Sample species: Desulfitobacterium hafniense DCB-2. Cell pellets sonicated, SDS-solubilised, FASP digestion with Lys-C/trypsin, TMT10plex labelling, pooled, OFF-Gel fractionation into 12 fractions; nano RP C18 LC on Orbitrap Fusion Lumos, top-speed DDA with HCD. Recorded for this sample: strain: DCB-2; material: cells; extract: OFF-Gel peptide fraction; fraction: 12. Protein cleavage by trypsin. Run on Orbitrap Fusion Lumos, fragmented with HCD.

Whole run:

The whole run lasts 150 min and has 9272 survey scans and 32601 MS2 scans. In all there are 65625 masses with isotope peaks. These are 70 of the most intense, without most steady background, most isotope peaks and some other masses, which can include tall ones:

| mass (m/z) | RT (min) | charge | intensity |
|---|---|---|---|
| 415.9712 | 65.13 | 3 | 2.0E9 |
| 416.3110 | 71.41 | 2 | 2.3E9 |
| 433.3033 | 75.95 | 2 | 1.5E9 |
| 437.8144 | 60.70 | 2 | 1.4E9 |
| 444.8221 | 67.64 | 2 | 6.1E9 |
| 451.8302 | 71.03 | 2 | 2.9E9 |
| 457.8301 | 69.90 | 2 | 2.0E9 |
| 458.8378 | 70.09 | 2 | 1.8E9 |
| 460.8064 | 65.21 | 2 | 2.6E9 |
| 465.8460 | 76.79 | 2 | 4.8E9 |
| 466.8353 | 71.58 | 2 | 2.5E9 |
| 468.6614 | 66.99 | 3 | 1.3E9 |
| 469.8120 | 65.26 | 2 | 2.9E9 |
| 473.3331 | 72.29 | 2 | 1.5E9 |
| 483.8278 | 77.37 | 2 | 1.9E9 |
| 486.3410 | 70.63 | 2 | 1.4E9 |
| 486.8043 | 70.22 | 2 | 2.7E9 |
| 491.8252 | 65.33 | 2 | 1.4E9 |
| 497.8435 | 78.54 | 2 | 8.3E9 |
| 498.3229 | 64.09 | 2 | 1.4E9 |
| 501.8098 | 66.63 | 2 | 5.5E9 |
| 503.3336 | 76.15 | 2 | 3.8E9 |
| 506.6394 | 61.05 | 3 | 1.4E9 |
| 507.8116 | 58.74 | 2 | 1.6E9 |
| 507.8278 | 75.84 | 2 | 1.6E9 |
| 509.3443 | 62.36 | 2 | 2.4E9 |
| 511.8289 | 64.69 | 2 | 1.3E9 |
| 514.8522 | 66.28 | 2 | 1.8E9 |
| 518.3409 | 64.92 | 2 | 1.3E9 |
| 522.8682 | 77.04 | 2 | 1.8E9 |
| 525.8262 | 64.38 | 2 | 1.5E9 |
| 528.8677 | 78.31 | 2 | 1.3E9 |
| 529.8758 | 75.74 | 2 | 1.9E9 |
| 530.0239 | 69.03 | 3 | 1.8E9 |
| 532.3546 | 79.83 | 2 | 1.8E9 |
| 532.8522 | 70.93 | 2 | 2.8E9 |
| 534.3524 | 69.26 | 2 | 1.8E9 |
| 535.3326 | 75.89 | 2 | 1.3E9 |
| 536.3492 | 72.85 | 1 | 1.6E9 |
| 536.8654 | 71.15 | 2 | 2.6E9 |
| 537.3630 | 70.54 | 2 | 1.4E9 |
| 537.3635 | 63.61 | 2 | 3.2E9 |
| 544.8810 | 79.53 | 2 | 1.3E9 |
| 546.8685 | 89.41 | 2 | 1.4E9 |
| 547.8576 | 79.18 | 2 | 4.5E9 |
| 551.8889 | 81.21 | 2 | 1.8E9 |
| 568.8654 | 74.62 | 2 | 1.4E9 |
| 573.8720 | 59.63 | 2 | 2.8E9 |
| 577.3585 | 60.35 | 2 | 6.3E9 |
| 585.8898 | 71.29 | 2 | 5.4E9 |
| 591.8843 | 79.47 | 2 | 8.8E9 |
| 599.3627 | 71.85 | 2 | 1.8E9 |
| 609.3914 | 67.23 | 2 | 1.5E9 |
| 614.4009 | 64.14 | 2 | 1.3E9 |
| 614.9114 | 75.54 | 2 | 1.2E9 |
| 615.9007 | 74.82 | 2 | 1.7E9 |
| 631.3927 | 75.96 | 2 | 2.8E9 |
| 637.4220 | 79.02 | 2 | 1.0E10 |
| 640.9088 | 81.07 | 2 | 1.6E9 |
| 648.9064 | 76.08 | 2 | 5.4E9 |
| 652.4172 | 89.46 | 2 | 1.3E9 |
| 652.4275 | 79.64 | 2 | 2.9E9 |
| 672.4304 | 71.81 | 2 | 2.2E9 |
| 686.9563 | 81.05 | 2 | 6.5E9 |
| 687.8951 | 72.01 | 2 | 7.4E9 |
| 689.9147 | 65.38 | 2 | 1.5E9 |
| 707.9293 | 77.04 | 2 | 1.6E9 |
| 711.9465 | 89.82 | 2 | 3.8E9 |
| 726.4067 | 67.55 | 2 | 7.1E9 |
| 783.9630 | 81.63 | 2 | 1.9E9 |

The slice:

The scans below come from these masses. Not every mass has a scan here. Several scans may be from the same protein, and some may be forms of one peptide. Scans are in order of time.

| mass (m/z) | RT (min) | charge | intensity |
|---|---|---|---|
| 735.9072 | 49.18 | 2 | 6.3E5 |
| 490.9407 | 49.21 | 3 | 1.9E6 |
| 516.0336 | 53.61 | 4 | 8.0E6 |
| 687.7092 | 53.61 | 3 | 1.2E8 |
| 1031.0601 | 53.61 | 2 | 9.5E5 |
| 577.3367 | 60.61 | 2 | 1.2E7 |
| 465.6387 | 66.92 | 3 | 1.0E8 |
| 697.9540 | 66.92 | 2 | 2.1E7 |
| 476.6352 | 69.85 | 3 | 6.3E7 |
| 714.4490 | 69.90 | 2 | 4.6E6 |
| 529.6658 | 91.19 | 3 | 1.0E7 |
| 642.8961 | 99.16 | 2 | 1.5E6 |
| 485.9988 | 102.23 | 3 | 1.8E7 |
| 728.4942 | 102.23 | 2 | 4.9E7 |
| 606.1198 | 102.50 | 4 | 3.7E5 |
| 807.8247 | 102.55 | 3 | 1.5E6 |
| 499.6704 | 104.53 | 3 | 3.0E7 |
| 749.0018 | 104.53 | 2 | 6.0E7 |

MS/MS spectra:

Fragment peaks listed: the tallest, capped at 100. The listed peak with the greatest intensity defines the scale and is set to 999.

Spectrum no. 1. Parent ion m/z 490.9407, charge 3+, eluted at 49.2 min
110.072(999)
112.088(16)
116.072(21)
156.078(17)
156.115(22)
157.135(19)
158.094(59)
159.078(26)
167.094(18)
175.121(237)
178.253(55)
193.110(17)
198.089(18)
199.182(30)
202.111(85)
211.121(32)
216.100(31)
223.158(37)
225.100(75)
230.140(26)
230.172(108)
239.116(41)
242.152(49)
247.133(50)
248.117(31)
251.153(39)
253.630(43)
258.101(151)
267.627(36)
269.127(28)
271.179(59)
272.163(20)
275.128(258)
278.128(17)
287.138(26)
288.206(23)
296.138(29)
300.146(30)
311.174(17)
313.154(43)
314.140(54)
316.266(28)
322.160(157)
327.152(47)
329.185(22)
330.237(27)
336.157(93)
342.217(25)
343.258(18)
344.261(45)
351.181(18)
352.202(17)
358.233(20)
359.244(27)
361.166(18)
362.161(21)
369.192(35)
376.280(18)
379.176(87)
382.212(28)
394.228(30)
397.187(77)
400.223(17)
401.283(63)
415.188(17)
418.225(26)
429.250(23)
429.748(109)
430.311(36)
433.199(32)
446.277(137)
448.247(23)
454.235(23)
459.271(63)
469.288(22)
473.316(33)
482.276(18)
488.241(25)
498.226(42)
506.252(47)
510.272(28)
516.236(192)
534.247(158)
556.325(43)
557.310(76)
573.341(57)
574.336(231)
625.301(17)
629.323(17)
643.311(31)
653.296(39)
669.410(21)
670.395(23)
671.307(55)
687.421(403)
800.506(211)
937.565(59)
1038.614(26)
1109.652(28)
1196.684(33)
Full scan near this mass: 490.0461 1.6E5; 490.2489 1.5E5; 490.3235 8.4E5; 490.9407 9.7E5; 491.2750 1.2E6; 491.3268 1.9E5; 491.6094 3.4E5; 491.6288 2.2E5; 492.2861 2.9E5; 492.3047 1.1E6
Peak assignments: 175.121 is y1 +R, 288.206 is y2 +L, 359.244 is y3 +A, 446.277 is y4 +S, 574.336 is y5 +Q, 687.421 is y6 +L, 800.506 is y7 +L, 937.565 is y8 +H, 469.288 is y8++, 1038.614 is y9 +T, 1109.652 is y10 +A, 1196.684 is y11 +S, 275.128 is b2 +HH, 362.161 is b3 +S, 433.199 is b4 +A, 534.247 is b5 +T, 267.627 is b5++, 671.307 is b6 +H, 336.157 is b6++, 158.094 is y1-NH3, 271.179 is y2-NH3, 342.217 is y3-NH3, 429.250 is y4-NH3, 556.325 is y5-H2O, 557.310 is y5-NH3, 669.410 is y6-H2O, 670.395 is y6-NH3, 415.188 is b4-H2O, 516.236 is b5-H2O, 653.296 is b6-H2O, 327.152 is b6-H2O++, 247.133 is a2, 506.252 is a5, 643.311 is a6, 159.078 is int(SA), 198.089 is int(QS-H2O), 211.121 is int(TH-CO), 216.100 is int(QS), 223.158 is int(HL-CO), 225.100 is int(HS), 239.116 is int(TH), 242.152 is int(LQ), 251.153 is int(HL), 269.127 is int(QSA-H2O), 272.163 is int(SAL), 278.128 is int(HSA-H2O), 287.138 is int(QSA), 296.138 is int(HSA), 311.174 is int(LQS-H2O), 329.185 is int(LQS), 352.202 is int(THL), 397.187 is int(HSAT), 400.223 is int(LQSA), 110.072 is imm H, 112.088 is imm R-NH3
Best candidate: HHSATHLLQSALR
Confidence: confident
Protein: Alanine--tRNA ligase (alaS, B8FQC2)

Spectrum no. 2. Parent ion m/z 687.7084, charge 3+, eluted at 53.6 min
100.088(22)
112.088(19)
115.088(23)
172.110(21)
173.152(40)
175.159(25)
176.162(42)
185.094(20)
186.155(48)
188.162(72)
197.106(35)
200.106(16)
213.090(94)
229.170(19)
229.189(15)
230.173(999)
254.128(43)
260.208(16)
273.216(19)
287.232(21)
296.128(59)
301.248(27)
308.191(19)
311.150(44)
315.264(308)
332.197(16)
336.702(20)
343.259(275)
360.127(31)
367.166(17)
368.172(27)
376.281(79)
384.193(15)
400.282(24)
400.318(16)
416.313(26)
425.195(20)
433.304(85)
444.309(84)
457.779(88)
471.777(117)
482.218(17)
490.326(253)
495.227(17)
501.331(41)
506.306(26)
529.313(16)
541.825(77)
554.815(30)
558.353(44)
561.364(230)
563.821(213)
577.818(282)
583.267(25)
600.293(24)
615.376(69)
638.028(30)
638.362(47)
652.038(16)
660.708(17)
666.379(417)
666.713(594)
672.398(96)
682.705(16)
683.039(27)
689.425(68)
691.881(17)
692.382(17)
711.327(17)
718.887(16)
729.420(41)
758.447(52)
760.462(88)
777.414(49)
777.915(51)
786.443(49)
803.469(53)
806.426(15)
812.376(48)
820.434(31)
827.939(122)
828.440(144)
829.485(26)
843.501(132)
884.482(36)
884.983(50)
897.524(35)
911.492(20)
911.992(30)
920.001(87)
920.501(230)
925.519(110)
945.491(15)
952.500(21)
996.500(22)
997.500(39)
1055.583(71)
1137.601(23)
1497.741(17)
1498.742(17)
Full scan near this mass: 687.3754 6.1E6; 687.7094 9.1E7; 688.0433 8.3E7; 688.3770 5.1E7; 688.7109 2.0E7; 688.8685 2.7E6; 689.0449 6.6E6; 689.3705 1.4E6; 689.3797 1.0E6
Peak assignments: 376.281 is y1 +K(tmt), 433.304 is y2 +G, 490.326 is y3 +G, 561.364 is y4 +A, 689.425 is y5 +Q, 760.462 is y6 +A, 343.259 is b1 +(tmt)-I, 444.309 is b2 +T, 501.331 is b3 +G, 558.353 is b4 +G, 615.376 is b5 +G, 672.398 is b6 +G, 729.420 is b7 +G, 786.443 is b8 +G, 471.777 is b9++ +R, 577.818 is b11++ +PD, 336.702 is y5-NH3++, 843.501 is y7-CH4SO, 1055.583 is y9-CH4SO, 925.519 is b9-NH3, 1137.601 is b11-NH3, 315.264 is a1, 416.313 is a2, 758.447 is a8, 666.379 is precursor-CH4SO+++, 360.127 is int(PDM(ox)), 112.088 is imm R-NH3, 230.173 is intact tag, 666.713 is precursor-CH4SO+++ isotope
Best candidate: (tmt)-ITGGGGGGRPDM(ox)AQAGGK(tmt)
Confidence: confident
Protein: Alanine--tRNA ligase (alaS, B8FQC2)

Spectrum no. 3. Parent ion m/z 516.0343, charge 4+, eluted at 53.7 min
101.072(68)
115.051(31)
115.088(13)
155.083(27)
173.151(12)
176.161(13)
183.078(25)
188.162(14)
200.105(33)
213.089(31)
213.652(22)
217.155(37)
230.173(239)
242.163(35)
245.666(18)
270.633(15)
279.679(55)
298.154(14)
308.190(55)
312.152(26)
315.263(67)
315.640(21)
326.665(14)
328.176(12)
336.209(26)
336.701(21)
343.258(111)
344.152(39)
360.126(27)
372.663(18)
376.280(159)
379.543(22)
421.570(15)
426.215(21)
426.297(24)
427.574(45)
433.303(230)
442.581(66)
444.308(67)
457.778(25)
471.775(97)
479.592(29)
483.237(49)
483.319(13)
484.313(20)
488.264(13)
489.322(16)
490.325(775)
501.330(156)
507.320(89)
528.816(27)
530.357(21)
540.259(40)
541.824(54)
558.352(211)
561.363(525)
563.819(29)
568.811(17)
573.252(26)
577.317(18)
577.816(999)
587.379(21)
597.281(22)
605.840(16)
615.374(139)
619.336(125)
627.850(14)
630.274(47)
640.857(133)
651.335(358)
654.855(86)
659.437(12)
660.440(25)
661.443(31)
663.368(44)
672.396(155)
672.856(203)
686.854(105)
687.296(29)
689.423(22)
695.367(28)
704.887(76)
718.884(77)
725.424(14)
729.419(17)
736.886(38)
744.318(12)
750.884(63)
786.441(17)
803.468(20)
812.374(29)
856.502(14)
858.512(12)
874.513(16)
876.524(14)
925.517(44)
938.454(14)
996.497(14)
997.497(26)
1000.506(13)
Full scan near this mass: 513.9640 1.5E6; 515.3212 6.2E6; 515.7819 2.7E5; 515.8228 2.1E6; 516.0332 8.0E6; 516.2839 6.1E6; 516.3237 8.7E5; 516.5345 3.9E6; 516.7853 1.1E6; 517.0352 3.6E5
Same neutral mass as scan 2, at another charge and at about the same time. The peaks in common include scan 2's b8, b9++, b11++, y1, y2, y3, y4 and y5.
Peak assignments: 376.280 is y1 +K(tmt), 433.303 is y2 +G, 217.155 is y2++, 490.325 is y3 +G, 245.666 is y3++, 561.363 is y4 +A, 689.423 is y5 +Q, 695.367 is y12++, 343.258 is b1 +(tmt)-I, 444.308 is b2 +T, 501.330 is b3 +G, 558.352 is b4 +G, 615.374 is b5 +G, 672.396 is b6 +G, 729.419 is b7 +G, 786.441 is b8 +G, 471.775 is b9++ +R, 577.816 is b11++ +PD, 651.335 is b12++ +M(ox), 686.854 is b13++ +A, 750.884 is b14++ +Q, 336.701 is y5-NH3++, 663.368 is y12-CH4SO++, 426.297 is b2-H2O, 483.319 is b3-H2O, 925.517 is b9-NH3, 568.811 is b11-H2O++, 315.263 is a1, 530.357 is a4, 587.379 is a5, 115.051 is int(GG), 200.105 is int(AQ), 213.089 is int(PD), 328.176 is int(GGGR), 360.126 is int(PDM(ox)), 426.215 is int(GRPD), 101.072 is imm Q, 230.173 is intact tag
Best candidate: (tmt)-ITGGGGGGRPDM(ox)AQAGGK(tmt)
Confidence: confident
Protein: Alanine--tRNA ligase (alaS, B8FQC2)

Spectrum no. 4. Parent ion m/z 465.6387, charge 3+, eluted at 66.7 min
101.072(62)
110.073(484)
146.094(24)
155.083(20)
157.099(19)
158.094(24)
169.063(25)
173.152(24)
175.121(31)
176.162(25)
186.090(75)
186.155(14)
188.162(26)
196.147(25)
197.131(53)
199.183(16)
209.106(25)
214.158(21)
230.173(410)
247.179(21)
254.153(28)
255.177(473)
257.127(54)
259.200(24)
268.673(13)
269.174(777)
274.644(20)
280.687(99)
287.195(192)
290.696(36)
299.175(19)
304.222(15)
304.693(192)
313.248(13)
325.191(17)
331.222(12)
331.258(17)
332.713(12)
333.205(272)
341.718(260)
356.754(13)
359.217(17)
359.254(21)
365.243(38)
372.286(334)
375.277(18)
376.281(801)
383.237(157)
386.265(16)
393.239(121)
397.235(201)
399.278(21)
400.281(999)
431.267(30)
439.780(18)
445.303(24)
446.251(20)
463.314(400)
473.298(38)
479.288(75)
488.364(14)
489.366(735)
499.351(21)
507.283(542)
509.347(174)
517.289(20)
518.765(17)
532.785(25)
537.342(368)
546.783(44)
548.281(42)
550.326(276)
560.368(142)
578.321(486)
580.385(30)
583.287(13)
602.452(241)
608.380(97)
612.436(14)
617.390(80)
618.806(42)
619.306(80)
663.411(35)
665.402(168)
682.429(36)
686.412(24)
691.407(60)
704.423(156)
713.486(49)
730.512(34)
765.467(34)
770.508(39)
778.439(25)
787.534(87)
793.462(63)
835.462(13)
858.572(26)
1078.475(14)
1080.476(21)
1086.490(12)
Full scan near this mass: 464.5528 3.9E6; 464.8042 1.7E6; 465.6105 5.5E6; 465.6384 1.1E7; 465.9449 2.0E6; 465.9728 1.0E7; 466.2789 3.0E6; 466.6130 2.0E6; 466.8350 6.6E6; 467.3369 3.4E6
Peak assignments: 376.281 is y1 +K(tmt), 489.366 is y2 +I, 602.452 is y3 +I, 730.512 is y4 +Q, 787.534 is y5 +G, 858.572 is y6 +A, 287.195 is b1 +(tmt)-G, 400.281 is b2 +L, 537.342 is b3 +H, 269.174 is b3++, 608.380 is b4 +A, 304.693 is b4++, 665.402 is b5 +G, 333.205 is b5++, 793.462 is b6 +Q, 397.235 is b6++, 359.254 is y1-NH3, 713.486 is y4-NH3, 770.508 is y5-NH3, 259.200 is a1, 372.286 is a2, 509.347 is a3, 580.385 is a4, 765.467 is a6, 158.094 is int(GQ-CO), 186.090 is int(GQ), 209.106 is int(HA), 257.127 is int(AGQ), 299.175 is int(GQI), 101.072 is imm Q, 110.073 is imm H, 230.173 is intact tag
Best candidate: (tmt)-GLHAGQIIK(tmt)
Confidence: confident
Protein: Alanine--tRNA ligase (alaS, B8FQC2)

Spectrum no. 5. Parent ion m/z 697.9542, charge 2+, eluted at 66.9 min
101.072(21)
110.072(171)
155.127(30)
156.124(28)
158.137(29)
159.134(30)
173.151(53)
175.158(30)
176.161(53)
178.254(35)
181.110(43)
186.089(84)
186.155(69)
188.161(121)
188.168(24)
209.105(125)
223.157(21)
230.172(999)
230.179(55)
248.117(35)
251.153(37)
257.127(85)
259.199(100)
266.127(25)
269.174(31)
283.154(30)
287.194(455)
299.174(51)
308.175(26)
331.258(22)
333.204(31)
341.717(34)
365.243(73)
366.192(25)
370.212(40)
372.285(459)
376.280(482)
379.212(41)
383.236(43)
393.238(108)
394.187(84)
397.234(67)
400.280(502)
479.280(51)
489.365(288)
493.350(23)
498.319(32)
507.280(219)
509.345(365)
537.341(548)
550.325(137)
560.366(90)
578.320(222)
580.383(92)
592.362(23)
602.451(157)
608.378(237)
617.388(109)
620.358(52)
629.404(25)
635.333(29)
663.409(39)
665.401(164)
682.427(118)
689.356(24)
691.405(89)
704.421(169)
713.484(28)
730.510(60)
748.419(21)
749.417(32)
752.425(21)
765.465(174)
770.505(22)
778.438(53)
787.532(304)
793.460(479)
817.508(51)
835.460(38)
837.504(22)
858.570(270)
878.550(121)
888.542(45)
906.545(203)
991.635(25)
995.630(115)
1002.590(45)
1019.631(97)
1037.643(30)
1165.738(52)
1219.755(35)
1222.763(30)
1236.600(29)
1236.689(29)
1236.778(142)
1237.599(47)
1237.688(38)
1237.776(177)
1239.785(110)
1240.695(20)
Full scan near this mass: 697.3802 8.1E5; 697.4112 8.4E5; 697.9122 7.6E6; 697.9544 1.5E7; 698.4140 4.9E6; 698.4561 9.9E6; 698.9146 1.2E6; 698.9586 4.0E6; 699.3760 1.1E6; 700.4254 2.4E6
Same neutral mass as scan 4, at another charge and at about the same time. The peaks in common include that scan's b6, b6++, y1, y2, y3, y4, y5 and y6.
Peak assignments: 376.280 is y1 +K(tmt), 489.365 is y2 +I, 602.451 is y3 +I, 730.510 is y4 +Q, 787.532 is y5 +G, 858.570 is y6 +A, 995.630 is y7 +H, 498.319 is y7++, 287.194 is b1 +(tmt)-G, 400.280 is b2 +L, 537.341 is b3 +H, 608.378 is b4 +A, 665.401 is b5 +G, 333.204 is b5++, 793.460 is b6 +Q, 397.234 is b6++, 906.545 is b7 +I, 1019.631 is b8 +I, 713.484 is y4-NH3, 770.505 is y5-NH3, 888.542 is b7-H2O, 259.199 is a1, 372.285 is a2, 509.345 is a3, 580.383 is a4, 765.465 is a6, 878.550 is a7, 991.635 is a8, 181.110 is int(HA-CO), 186.089 is int(GQ), 209.105 is int(HA), 223.157 is int(LH-CO), 251.153 is int(LH), 257.127 is int(AGQ), 266.127 is int(HAG), 299.174 is int(GQI), 370.212 is int(AGQI), 379.212 is int(LHAG), 394.187 is int(HAGQ), 101.072 is imm Q, 110.072 is imm H, 230.172 is intact tag
Best candidate: (tmt)-GLHAGQIIK(tmt)
Confidence: confident
Protein: Alanine--tRNA ligase (alaS, B8FQC2)

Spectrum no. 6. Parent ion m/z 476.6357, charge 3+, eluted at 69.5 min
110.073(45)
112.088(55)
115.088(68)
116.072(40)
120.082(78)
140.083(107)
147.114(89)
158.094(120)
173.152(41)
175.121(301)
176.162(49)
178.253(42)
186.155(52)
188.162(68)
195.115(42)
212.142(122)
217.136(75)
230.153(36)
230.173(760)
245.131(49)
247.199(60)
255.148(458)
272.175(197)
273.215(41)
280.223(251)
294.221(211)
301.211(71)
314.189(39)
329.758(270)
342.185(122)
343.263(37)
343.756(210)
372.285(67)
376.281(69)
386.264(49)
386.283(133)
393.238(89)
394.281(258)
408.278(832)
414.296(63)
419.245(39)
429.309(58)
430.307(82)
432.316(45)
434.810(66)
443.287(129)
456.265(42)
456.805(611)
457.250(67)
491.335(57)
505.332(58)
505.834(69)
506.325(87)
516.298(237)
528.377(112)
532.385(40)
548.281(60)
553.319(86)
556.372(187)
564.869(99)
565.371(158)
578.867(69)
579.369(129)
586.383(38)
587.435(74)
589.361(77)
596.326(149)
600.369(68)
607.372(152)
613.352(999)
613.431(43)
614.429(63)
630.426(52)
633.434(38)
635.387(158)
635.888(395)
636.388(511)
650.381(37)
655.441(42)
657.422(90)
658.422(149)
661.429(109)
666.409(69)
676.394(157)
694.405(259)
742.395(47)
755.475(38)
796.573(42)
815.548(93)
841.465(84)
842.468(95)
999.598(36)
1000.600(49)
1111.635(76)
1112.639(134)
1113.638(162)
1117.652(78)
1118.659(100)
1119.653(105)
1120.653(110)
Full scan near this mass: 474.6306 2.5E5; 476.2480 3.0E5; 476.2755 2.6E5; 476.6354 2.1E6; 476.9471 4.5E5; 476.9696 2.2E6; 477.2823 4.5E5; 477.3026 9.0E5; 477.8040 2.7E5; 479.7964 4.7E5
Peak assignments: 175.121 is y1 +R, 272.175 is y2 +P, 419.245 is y3 +F, 516.298 is y4 +P, 613.352 is y5 +P, 742.395 is y6 +E, 841.465 is y7 +V, 587.435 is b1 +(tmt)-K(tmt), 294.221 is b1++, 343.756 is b2++ +V, 815.548 is b3 +E, 408.278 is b3++, 456.805 is b4++ +P, 505.332 is b5++ +P, 578.867 is b6++ +F, 158.094 is y1-NH3, 255.148 is y2-NH3, 596.326 is y5-NH3, 342.185 is int(PPF), 112.088 is imm R-NH3, 120.082 is imm F, 230.173 is intact tag, 505.834 is b5++ isotope
Best candidate: (tmt)-K(tmt)VEPPFPR
Confidence: confident
Protein: Alanine--tRNA ligase (alaS, B8FQC2)

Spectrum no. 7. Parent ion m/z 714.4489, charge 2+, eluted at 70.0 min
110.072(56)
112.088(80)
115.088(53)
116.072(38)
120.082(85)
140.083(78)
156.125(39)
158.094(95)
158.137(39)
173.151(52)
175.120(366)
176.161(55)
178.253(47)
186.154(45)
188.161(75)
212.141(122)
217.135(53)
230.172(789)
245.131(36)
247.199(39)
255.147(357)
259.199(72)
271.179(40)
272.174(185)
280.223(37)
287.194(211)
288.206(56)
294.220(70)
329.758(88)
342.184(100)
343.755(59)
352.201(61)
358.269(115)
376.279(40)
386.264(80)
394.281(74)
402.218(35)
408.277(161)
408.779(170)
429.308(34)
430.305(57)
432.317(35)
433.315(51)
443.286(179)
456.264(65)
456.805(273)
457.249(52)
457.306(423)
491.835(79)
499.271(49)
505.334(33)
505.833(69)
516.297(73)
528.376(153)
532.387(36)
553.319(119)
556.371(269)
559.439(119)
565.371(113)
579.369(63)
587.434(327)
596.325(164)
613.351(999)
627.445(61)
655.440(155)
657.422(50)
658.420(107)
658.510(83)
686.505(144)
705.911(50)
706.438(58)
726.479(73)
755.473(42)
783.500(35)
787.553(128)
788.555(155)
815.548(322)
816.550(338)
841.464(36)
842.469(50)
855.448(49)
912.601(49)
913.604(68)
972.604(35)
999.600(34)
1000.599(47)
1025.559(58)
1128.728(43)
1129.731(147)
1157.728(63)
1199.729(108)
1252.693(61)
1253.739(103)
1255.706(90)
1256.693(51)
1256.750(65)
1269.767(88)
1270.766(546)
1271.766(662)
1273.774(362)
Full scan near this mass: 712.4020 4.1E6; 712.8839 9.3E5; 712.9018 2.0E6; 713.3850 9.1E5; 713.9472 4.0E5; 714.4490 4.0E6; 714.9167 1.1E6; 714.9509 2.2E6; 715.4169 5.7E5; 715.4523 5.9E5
The same neutral mass as scan 6, in a different charge state and at about the same time. Recurring here: scan 6's b3, b4++, b5++, y1, y2, y4, y5 and y7.
Peak assignments: 175.120 is y1 +R, 272.174 is y2 +P, 516.297 is y4 +PF, 613.351 is y5 +P, 841.464 is y7 +VE, 587.434 is b1 +(tmt)-K(tmt), 686.505 is b2 +V, 815.548 is b3 +E, 912.601 is b4 +P, 456.805 is b4++, 505.334 is b5++ +P, 158.094 is y1-NH3, 255.147 is y2-NH3, 402.218 is y3-NH3, 499.271 is y4-NH3, 596.325 is y5-NH3, 559.439 is a1, 658.510 is a2, 787.553 is a3, 342.184 is int(PPF), 112.088 is imm R-NH3, 120.082 is imm F, 230.172 is intact tag, 816.550 is b3 isotope
Best candidate: (tmt)-K(tmt)VEPPFPR
Confidence: confident
Protein: Alanine--tRNA ligase (alaS, B8FQC2)

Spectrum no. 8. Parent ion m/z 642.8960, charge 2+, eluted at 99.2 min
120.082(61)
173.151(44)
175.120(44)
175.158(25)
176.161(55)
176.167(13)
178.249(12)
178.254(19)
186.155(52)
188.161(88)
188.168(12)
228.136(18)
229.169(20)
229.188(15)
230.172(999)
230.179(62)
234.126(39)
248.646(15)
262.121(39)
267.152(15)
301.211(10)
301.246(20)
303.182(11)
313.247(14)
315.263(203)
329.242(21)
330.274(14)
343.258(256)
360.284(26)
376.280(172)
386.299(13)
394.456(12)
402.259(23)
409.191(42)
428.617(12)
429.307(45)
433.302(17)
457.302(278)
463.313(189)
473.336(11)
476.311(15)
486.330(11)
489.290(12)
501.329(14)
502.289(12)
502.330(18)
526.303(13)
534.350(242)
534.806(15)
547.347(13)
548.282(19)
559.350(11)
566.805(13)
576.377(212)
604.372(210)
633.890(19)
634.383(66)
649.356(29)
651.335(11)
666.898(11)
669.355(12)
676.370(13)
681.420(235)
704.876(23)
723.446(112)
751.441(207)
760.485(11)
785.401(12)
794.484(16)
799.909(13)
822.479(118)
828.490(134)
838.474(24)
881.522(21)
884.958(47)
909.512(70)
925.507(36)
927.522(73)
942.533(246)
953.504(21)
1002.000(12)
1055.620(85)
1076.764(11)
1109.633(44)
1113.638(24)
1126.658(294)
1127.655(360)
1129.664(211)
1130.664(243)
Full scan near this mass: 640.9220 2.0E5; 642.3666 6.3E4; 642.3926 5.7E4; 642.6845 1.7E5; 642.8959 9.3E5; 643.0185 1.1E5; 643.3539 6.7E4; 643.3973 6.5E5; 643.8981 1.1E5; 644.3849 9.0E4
Peak assignments: 376.280 is y1 +K(tmt), 463.313 is y2 +S, 534.350 is y3 +A, 681.420 is y4 +F, 828.490 is y5 +F, 942.533 is y6 +N, 343.258 is b1 +(tmt)-L, 457.302 is b2 +N, 604.372 is b3 +F, 751.441 is b4 +F, 822.479 is b5 +A, 909.512 is b6 +S, 925.507 is y6-NH3, 315.263 is a1, 429.307 is a2, 576.377 is a3, 723.446 is a4, 794.484 is a5, 881.522 is a6, 633.890 is precursor-H2O++, 634.383 is precursor-NH3++, 234.126 is int(NF-CO), 262.121 is int(NF), 409.191 is int(NFF), 120.082 is imm F, 230.172 is intact tag
Best candidate: (tmt)-LNFFASK(tmt)
Confidence: confident
Protein: Alanine--tRNA ligase (alaS, B8FQC2)

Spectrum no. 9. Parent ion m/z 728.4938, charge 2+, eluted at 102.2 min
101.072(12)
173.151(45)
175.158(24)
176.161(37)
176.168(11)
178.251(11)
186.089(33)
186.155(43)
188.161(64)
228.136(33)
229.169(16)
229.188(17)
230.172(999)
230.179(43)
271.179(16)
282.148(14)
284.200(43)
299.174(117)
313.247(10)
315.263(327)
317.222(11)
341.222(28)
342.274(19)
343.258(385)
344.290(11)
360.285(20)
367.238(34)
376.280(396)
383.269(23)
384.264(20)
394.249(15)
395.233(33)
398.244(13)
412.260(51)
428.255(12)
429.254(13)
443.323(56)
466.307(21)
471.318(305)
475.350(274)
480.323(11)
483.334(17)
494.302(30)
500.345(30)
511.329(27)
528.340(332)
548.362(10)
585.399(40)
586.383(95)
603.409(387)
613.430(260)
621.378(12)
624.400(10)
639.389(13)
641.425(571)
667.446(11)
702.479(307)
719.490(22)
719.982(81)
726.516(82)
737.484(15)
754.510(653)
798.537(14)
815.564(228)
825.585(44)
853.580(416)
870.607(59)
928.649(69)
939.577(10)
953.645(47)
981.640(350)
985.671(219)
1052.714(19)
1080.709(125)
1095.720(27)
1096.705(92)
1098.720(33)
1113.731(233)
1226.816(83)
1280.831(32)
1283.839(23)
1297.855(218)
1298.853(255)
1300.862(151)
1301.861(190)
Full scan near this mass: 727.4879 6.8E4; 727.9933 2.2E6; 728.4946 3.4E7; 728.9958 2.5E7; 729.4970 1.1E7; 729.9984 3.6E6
Peak assignments: 376.280 is y1 +K(tmt), 475.350 is y2 +V, 603.409 is y3 +Q, 702.479 is y4 +V, 815.564 is y5 +L, 928.649 is y6 +L, 985.671 is y7 +G, 1113.731 is y8 +Q, 343.258 is b1 +(tmt)-I, 471.318 is b2 +Q, 528.340 is b3 +G, 641.425 is b4 +L, 754.510 is b5 +L, 853.580 is b6 +V, 981.640 is b7 +Q, 1080.709 is b8 +V, 585.399 is y3-H2O, 586.383 is y3-NH3, 798.537 is y5-NH3, 1096.705 is y8-NH3, 624.400 is b4-NH3, 737.484 is b5-NH3, 315.263 is a1, 443.323 is a2, 500.345 is a3, 613.430 is a4, 726.516 is a5, 825.585 is a6, 953.645 is a7, 1052.714 is a8, 719.490 is precursor-H2O++, 719.982 is precursor-NH3++, 186.089 is int(QG), 228.136 is int(VQ), 284.200 is int(GLL), 299.174 is int(QGL), 341.222 is int(LVQ), 383.269 is int(GLLV), 412.260 is int(QGLL), 101.072 is imm Q, 230.172 is intact tag
Best candidate: (tmt)-IQGLLVQVK(tmt)
Confidence: confident
Protein: Alanine--tRNA ligase (alaS, B8FQC2)

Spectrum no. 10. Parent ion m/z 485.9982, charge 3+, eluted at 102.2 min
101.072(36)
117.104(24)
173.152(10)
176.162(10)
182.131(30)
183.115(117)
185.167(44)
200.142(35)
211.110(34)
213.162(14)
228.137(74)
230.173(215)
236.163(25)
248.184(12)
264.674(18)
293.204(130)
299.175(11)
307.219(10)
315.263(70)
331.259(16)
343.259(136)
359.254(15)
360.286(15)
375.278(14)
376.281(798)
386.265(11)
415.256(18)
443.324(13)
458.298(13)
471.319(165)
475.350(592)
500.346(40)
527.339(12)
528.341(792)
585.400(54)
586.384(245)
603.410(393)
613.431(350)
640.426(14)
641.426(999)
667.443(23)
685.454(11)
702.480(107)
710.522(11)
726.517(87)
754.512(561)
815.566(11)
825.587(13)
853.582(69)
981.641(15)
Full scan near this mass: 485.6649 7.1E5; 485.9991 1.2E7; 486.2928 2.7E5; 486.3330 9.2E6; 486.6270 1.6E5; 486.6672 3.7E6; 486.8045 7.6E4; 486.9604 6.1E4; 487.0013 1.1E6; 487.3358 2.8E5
The same neutral mass as scan 9, in a different charge state and at about the same time. Shared peaks include that scan's b5, b6, b7, y1, y2, y3, y4 and y5.
Peak assignments: 376.281 is y1 +K(tmt), 475.350 is y2 +V, 603.410 is y3 +Q, 702.480 is y4 +V, 815.566 is y5 +L, 343.259 is b1 +(tmt)-I, 471.319 is b2 +Q, 528.341 is b3 +G, 641.426 is b4 +L, 754.512 is b5 +L, 853.582 is b6 +V, 981.641 is b7 +Q, 359.254 is y1-NH3, 585.400 is y3-H2O, 586.384 is y3-NH3, 685.454 is y4-NH3, 315.263 is a1, 443.324 is a2, 500.346 is a3, 613.431 is a4, 726.517 is a5, 825.587 is a6, 185.167 is int(LV-CO), 200.142 is int(VQ-CO), 213.162 is int(LV), 228.137 is int(VQ), 299.175 is int(QGL), 101.072 is imm Q, 230.173 is intact tag
Best candidate: (tmt)-IQGLLVQVK(tmt)
Confidence: confident
Protein: Alanine--tRNA ligase (alaS, B8FQC2)

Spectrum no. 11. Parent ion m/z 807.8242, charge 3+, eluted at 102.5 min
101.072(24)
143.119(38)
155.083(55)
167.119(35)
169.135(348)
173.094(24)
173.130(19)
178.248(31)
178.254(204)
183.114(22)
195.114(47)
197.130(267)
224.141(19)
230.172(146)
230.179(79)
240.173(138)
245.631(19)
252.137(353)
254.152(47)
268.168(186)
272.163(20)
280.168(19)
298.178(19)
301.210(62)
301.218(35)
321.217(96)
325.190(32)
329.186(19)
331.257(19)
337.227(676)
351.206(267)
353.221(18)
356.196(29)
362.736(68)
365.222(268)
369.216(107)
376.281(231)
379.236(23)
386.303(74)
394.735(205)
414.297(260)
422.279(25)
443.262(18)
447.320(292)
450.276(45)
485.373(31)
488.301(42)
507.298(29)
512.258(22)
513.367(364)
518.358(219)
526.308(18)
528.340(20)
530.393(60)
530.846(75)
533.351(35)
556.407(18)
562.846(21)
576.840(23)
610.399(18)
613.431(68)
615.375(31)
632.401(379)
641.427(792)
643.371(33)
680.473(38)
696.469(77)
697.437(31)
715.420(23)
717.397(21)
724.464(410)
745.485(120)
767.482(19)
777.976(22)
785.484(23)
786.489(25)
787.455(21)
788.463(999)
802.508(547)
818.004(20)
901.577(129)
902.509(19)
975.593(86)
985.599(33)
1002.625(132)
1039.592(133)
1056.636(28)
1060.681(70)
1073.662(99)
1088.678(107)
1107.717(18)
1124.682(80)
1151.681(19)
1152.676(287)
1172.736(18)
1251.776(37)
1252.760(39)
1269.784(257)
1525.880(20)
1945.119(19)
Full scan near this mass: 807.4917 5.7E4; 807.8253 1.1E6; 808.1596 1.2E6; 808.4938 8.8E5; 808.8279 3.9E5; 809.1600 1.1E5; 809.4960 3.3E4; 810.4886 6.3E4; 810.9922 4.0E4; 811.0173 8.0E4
Peak assignments: 376.281 is y1 +K(tmt), 447.320 is y2 +A, 518.358 is y3 +A, 632.401 is y4 +N, 745.485 is y5 +I, 802.508 is y6 +G, 901.577 is y7 +V, 1002.625 is y8 +T, 1073.662 is y9 +A, 1172.736 is y10 +V, 1269.784 is y11 +P, 301.210 is b1 +(tmt)-A, 414.297 is b2 +I, 513.367 is b3 +V, 641.427 is b4 +Q, 788.463 is b5 +M(ox), 1039.592 is b8 +PPG, 1152.676 is b9 +I, 615.375 is y4-NH3, 785.484 is y6-NH3, 985.599 is y8-NH3, 1056.636 is y9-NH3, 1251.776 is y11-H2O, 1252.760 is y11-NH3, 724.464 is b5-CH4SO, 975.593 is b8-CH4SO, 1088.678 is b9-CH4SO, 386.303 is a2, 485.373 is a3, 613.431 is a4, 1124.682 is a9, 786.489 is precursor-CH4SO+++, 155.083 is int(PG), 167.119 is int(PP-CO), 169.135 is int(PV-CO), 173.094 is int(AT), 195.114 is int(PP), 197.130 is int(PV), 252.137 is int(PPG), 254.152 is int(VAT-H2O), 268.168 is int(PGI), 272.163 is int(VAT), 329.186 is int(ATVG), 356.196 is int(GINA), 365.222 is int(PPGI), 369.216 is int(PVAT), 101.072 is imm Q, 230.172 is intact tag
Best candidate: (tmt)-AIVQM(ox)PPGIPVATVGINAAK(tmt)
Confidence: confident
Protein: N5-carboxyaminoimidazole ribonucleotide mutase (purE, B8FNZ9)

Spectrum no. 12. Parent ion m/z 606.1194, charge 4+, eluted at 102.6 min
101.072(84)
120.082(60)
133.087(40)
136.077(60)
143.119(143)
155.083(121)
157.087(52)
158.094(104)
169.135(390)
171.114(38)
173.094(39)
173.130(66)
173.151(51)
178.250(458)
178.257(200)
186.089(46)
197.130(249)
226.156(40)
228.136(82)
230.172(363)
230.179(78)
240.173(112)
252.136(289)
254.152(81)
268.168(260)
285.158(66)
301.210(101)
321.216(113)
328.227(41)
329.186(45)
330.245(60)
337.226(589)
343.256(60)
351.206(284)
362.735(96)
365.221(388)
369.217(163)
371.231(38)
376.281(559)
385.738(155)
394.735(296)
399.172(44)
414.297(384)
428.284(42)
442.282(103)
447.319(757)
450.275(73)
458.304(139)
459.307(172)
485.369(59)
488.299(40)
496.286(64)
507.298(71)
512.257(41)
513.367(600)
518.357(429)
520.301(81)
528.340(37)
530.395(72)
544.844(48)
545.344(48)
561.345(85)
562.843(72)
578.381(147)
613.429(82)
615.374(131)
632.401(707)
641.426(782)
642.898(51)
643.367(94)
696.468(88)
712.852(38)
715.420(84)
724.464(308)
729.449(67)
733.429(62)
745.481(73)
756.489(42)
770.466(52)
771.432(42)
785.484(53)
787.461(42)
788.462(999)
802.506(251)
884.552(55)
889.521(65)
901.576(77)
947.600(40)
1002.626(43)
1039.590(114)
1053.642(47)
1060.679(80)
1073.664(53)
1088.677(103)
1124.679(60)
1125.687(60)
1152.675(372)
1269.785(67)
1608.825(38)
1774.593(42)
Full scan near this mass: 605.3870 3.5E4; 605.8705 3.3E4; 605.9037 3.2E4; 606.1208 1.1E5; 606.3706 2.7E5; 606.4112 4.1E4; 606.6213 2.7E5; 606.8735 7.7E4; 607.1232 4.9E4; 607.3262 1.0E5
Same neutral mass as scan 11, in a different charge state and at about the same time. Shared peaks include scan 11's y3, y4, y5, y6, y7, y8, y9 and y11.
Peak assignments: 376.281 is y1 +K(tmt), 447.319 is y2 +A, 518.357 is y3 +A, 632.401 is y4 +N, 745.481 is y5 +I, 802.506 is y6 +G, 901.576 is y7 +V, 1002.626 is y8 +T, 1073.664 is y9 +A, 1269.785 is y11 +PV, 301.210 is b1 +(tmt)-A, 414.297 is b2 +I, 513.367 is b3 +V, 641.426 is b4 +Q, 788.462 is b5 +M(ox), 1039.590 is b8 +PPG, 1152.675 is b9 +I, 615.374 is y4-NH3, 785.484 is y6-NH3, 884.552 is y7-NH3, 724.464 is b5-CH4SO, 771.432 is b5-NH3, 1088.677 is b9-CH4SO, 485.369 is a3, 613.429 is a4, 1124.679 is a9, 143.119 is int(GI-CO), 155.083 is int(PG), 158.094 is int(NA-CO), 169.135 is int(PV-CO), 171.114 is int(GI), 173.094 is int(AT), 186.089 is int(NA), 197.130 is int(PV), 228.136 is int(VQ), 252.136 is int(PPG), 268.168 is int(PGI), 285.158 is int(GIN), 329.186 is int(ATVG), 365.221 is int(PPGI), 369.217 is int(PVAT), 371.231 is int(VATV), 399.172 is int(M(ox)PPG), 561.345 is int(PPGIPV), 101.072 is imm Q, 230.172 is intact tag, 1125.687 is a9 isotope
Best candidate: (tmt)-AIVQM(ox)PPGIPVATVGINAAK(tmt)
Confidence: confident
Protein: N5-carboxyaminoimidazole ribonucleotide mutase (purE, B8FNZ9)

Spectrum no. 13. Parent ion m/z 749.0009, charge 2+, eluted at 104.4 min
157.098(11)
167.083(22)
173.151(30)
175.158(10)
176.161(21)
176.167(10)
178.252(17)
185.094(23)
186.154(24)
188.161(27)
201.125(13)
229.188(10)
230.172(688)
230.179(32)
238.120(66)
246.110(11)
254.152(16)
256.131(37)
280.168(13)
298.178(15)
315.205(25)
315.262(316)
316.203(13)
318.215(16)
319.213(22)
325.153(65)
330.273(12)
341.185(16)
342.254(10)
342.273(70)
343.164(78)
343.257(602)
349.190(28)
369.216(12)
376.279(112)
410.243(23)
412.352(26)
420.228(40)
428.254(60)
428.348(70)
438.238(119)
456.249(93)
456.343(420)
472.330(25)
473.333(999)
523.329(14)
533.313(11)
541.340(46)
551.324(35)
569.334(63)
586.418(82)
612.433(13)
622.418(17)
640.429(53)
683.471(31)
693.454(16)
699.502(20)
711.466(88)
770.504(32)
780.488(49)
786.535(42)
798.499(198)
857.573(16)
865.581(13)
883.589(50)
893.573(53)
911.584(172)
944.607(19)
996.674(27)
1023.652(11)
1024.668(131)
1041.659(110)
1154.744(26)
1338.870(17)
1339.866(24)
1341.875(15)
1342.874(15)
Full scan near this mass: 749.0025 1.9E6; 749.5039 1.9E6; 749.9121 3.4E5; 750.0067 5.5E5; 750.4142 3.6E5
Peak assignments: 376.279 is y1 +K(tmt), 473.333 is y2 +P, 586.418 is y3 +I, 699.502 is y4 +L, 786.535 is y5 +S, 857.573 is y6 +A, 944.607 is y7 +S, 1041.659 is y8 +P, 1154.744 is y9 +L, 343.257 is b1 +(tmt)-I, 456.343 is b2 +L, 640.429 is b4 +PS, 711.466 is b5 +A, 798.499 is b6 +S, 911.584 is b7 +L, 1024.668 is b8 +I, 1023.652 is y8-H2O, 622.418 is b4-H2O, 693.454 is b5-H2O, 780.488 is b6-H2O, 893.573 is b7-H2O, 315.262 is a1, 428.348 is a2, 612.433 is a4, 683.471 is a5, 770.504 is a6, 883.589 is a7, 996.674 is a8, 157.098 is int(PS-CO), 167.083 is int(PS-H2O), 185.094 is int(PS), 201.125 is int(SL), 238.120 is int(PSA-H2O), 246.110 is int(SAS), 256.131 is int(PSA), 280.168 is int(LPS-H2O), 298.178 is int(LPS), 343.164 is int(PSAS), 369.216 is int(LPSA), 456.249 is int(PSASL), 569.334 is int(PSASLI), 230.172 is intact tag
Best candidate: (tmt)-ILPSASLIPK(tmt)
Confidence: confident
Protein: Alanine--tRNA ligase (alaS, B8FQC2)

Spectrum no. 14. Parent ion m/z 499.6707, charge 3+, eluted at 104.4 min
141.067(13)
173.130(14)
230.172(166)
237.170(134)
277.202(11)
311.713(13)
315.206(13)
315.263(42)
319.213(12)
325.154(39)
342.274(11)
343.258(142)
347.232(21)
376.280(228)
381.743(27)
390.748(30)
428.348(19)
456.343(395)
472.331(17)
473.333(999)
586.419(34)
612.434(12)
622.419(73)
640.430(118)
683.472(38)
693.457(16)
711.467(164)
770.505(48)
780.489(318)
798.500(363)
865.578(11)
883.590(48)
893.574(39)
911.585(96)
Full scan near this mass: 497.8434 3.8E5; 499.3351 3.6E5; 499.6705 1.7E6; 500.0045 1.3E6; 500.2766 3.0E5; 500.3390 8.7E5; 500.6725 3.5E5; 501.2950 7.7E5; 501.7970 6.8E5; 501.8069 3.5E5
Same neutral mass as scan 13, in a different charge state and at about the same time. Shared peaks include that scan's b2, b4, b5, b6, b7, y1, y2 and y3.
Peak assignments: 376.280 is y1 +K(tmt), 473.333 is y2 +P, 237.170 is y2++, 586.419 is y3 +I, 343.258 is b1 +(tmt)-I, 456.343 is b2 +L, 640.430 is b4 +PS, 711.467 is b5 +A, 798.500 is b6 +S, 911.585 is b7 +L, 622.419 is b4-H2O, 693.457 is b5-H2O, 780.489 is b6-H2O, 893.574 is b7-H2O, 315.263 is a1, 428.348 is a2, 612.434 is a4, 683.472 is a5, 770.505 is a6, 883.590 is a7, 230.172 is intact tag
Best candidate: (tmt)-ILPSASLIPK(tmt)
Confidence: confident
Protein: Alanine--tRNA ligase (alaS, B8FQC2)

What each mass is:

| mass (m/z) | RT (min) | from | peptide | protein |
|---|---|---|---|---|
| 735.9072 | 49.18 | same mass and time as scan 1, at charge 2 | HHSATHLLQSALR | alaS |
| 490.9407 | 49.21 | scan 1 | HHSATHLLQSALR | alaS |
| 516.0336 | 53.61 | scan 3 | (tmt)-ITGGGGGGRPDM(ox)AQAGGK(tmt) | alaS |
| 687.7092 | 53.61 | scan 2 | (tmt)-ITGGGGGGRPDM(ox)AQAGGK(tmt) | alaS |
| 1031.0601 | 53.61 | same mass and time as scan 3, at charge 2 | (tmt)-ITGGGGGGRPDM(ox)AQAGGK(tmt) | alaS |
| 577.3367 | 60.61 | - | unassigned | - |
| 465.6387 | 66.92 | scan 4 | (tmt)-GLHAGQIIK(tmt) | alaS |
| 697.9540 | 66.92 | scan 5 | (tmt)-GLHAGQIIK(tmt) | alaS |
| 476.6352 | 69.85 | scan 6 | (tmt)-K(tmt)VEPPFPR | alaS |
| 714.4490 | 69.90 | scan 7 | (tmt)-K(tmt)VEPPFPR | alaS |
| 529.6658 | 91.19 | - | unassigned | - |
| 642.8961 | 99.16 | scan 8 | (tmt)-LNFFASK(tmt) | alaS |
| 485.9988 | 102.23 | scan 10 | (tmt)-IQGLLVQVK(tmt) | alaS |
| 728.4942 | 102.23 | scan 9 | (tmt)-IQGLLVQVK(tmt) | alaS |
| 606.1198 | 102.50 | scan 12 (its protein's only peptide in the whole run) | (tmt)-AIVQM(ox)PPGIPVATVGINAAK(tmt) | purE (rests on one peptide) |
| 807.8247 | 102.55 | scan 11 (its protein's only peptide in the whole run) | (tmt)-AIVQM(ox)PPGIPVATVGINAAK(tmt) | purE (rests on one peptide) |
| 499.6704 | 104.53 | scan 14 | (tmt)-ILPSASLIPK(tmt) | alaS |
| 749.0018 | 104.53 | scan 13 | (tmt)-ILPSASLIPK(tmt) | alaS |

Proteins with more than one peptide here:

- Scans 1, 2, 3, 4, 5, 6, 7, 8, 9, 10, 13 and 14: 7 peptides of Alanine--tRNA ligase (alaS, B8FQC2). These scans cover residues 12-18, 22-31, 53-60, 562-574, 731-739, 824-832 and 837-854 of its 875 residues.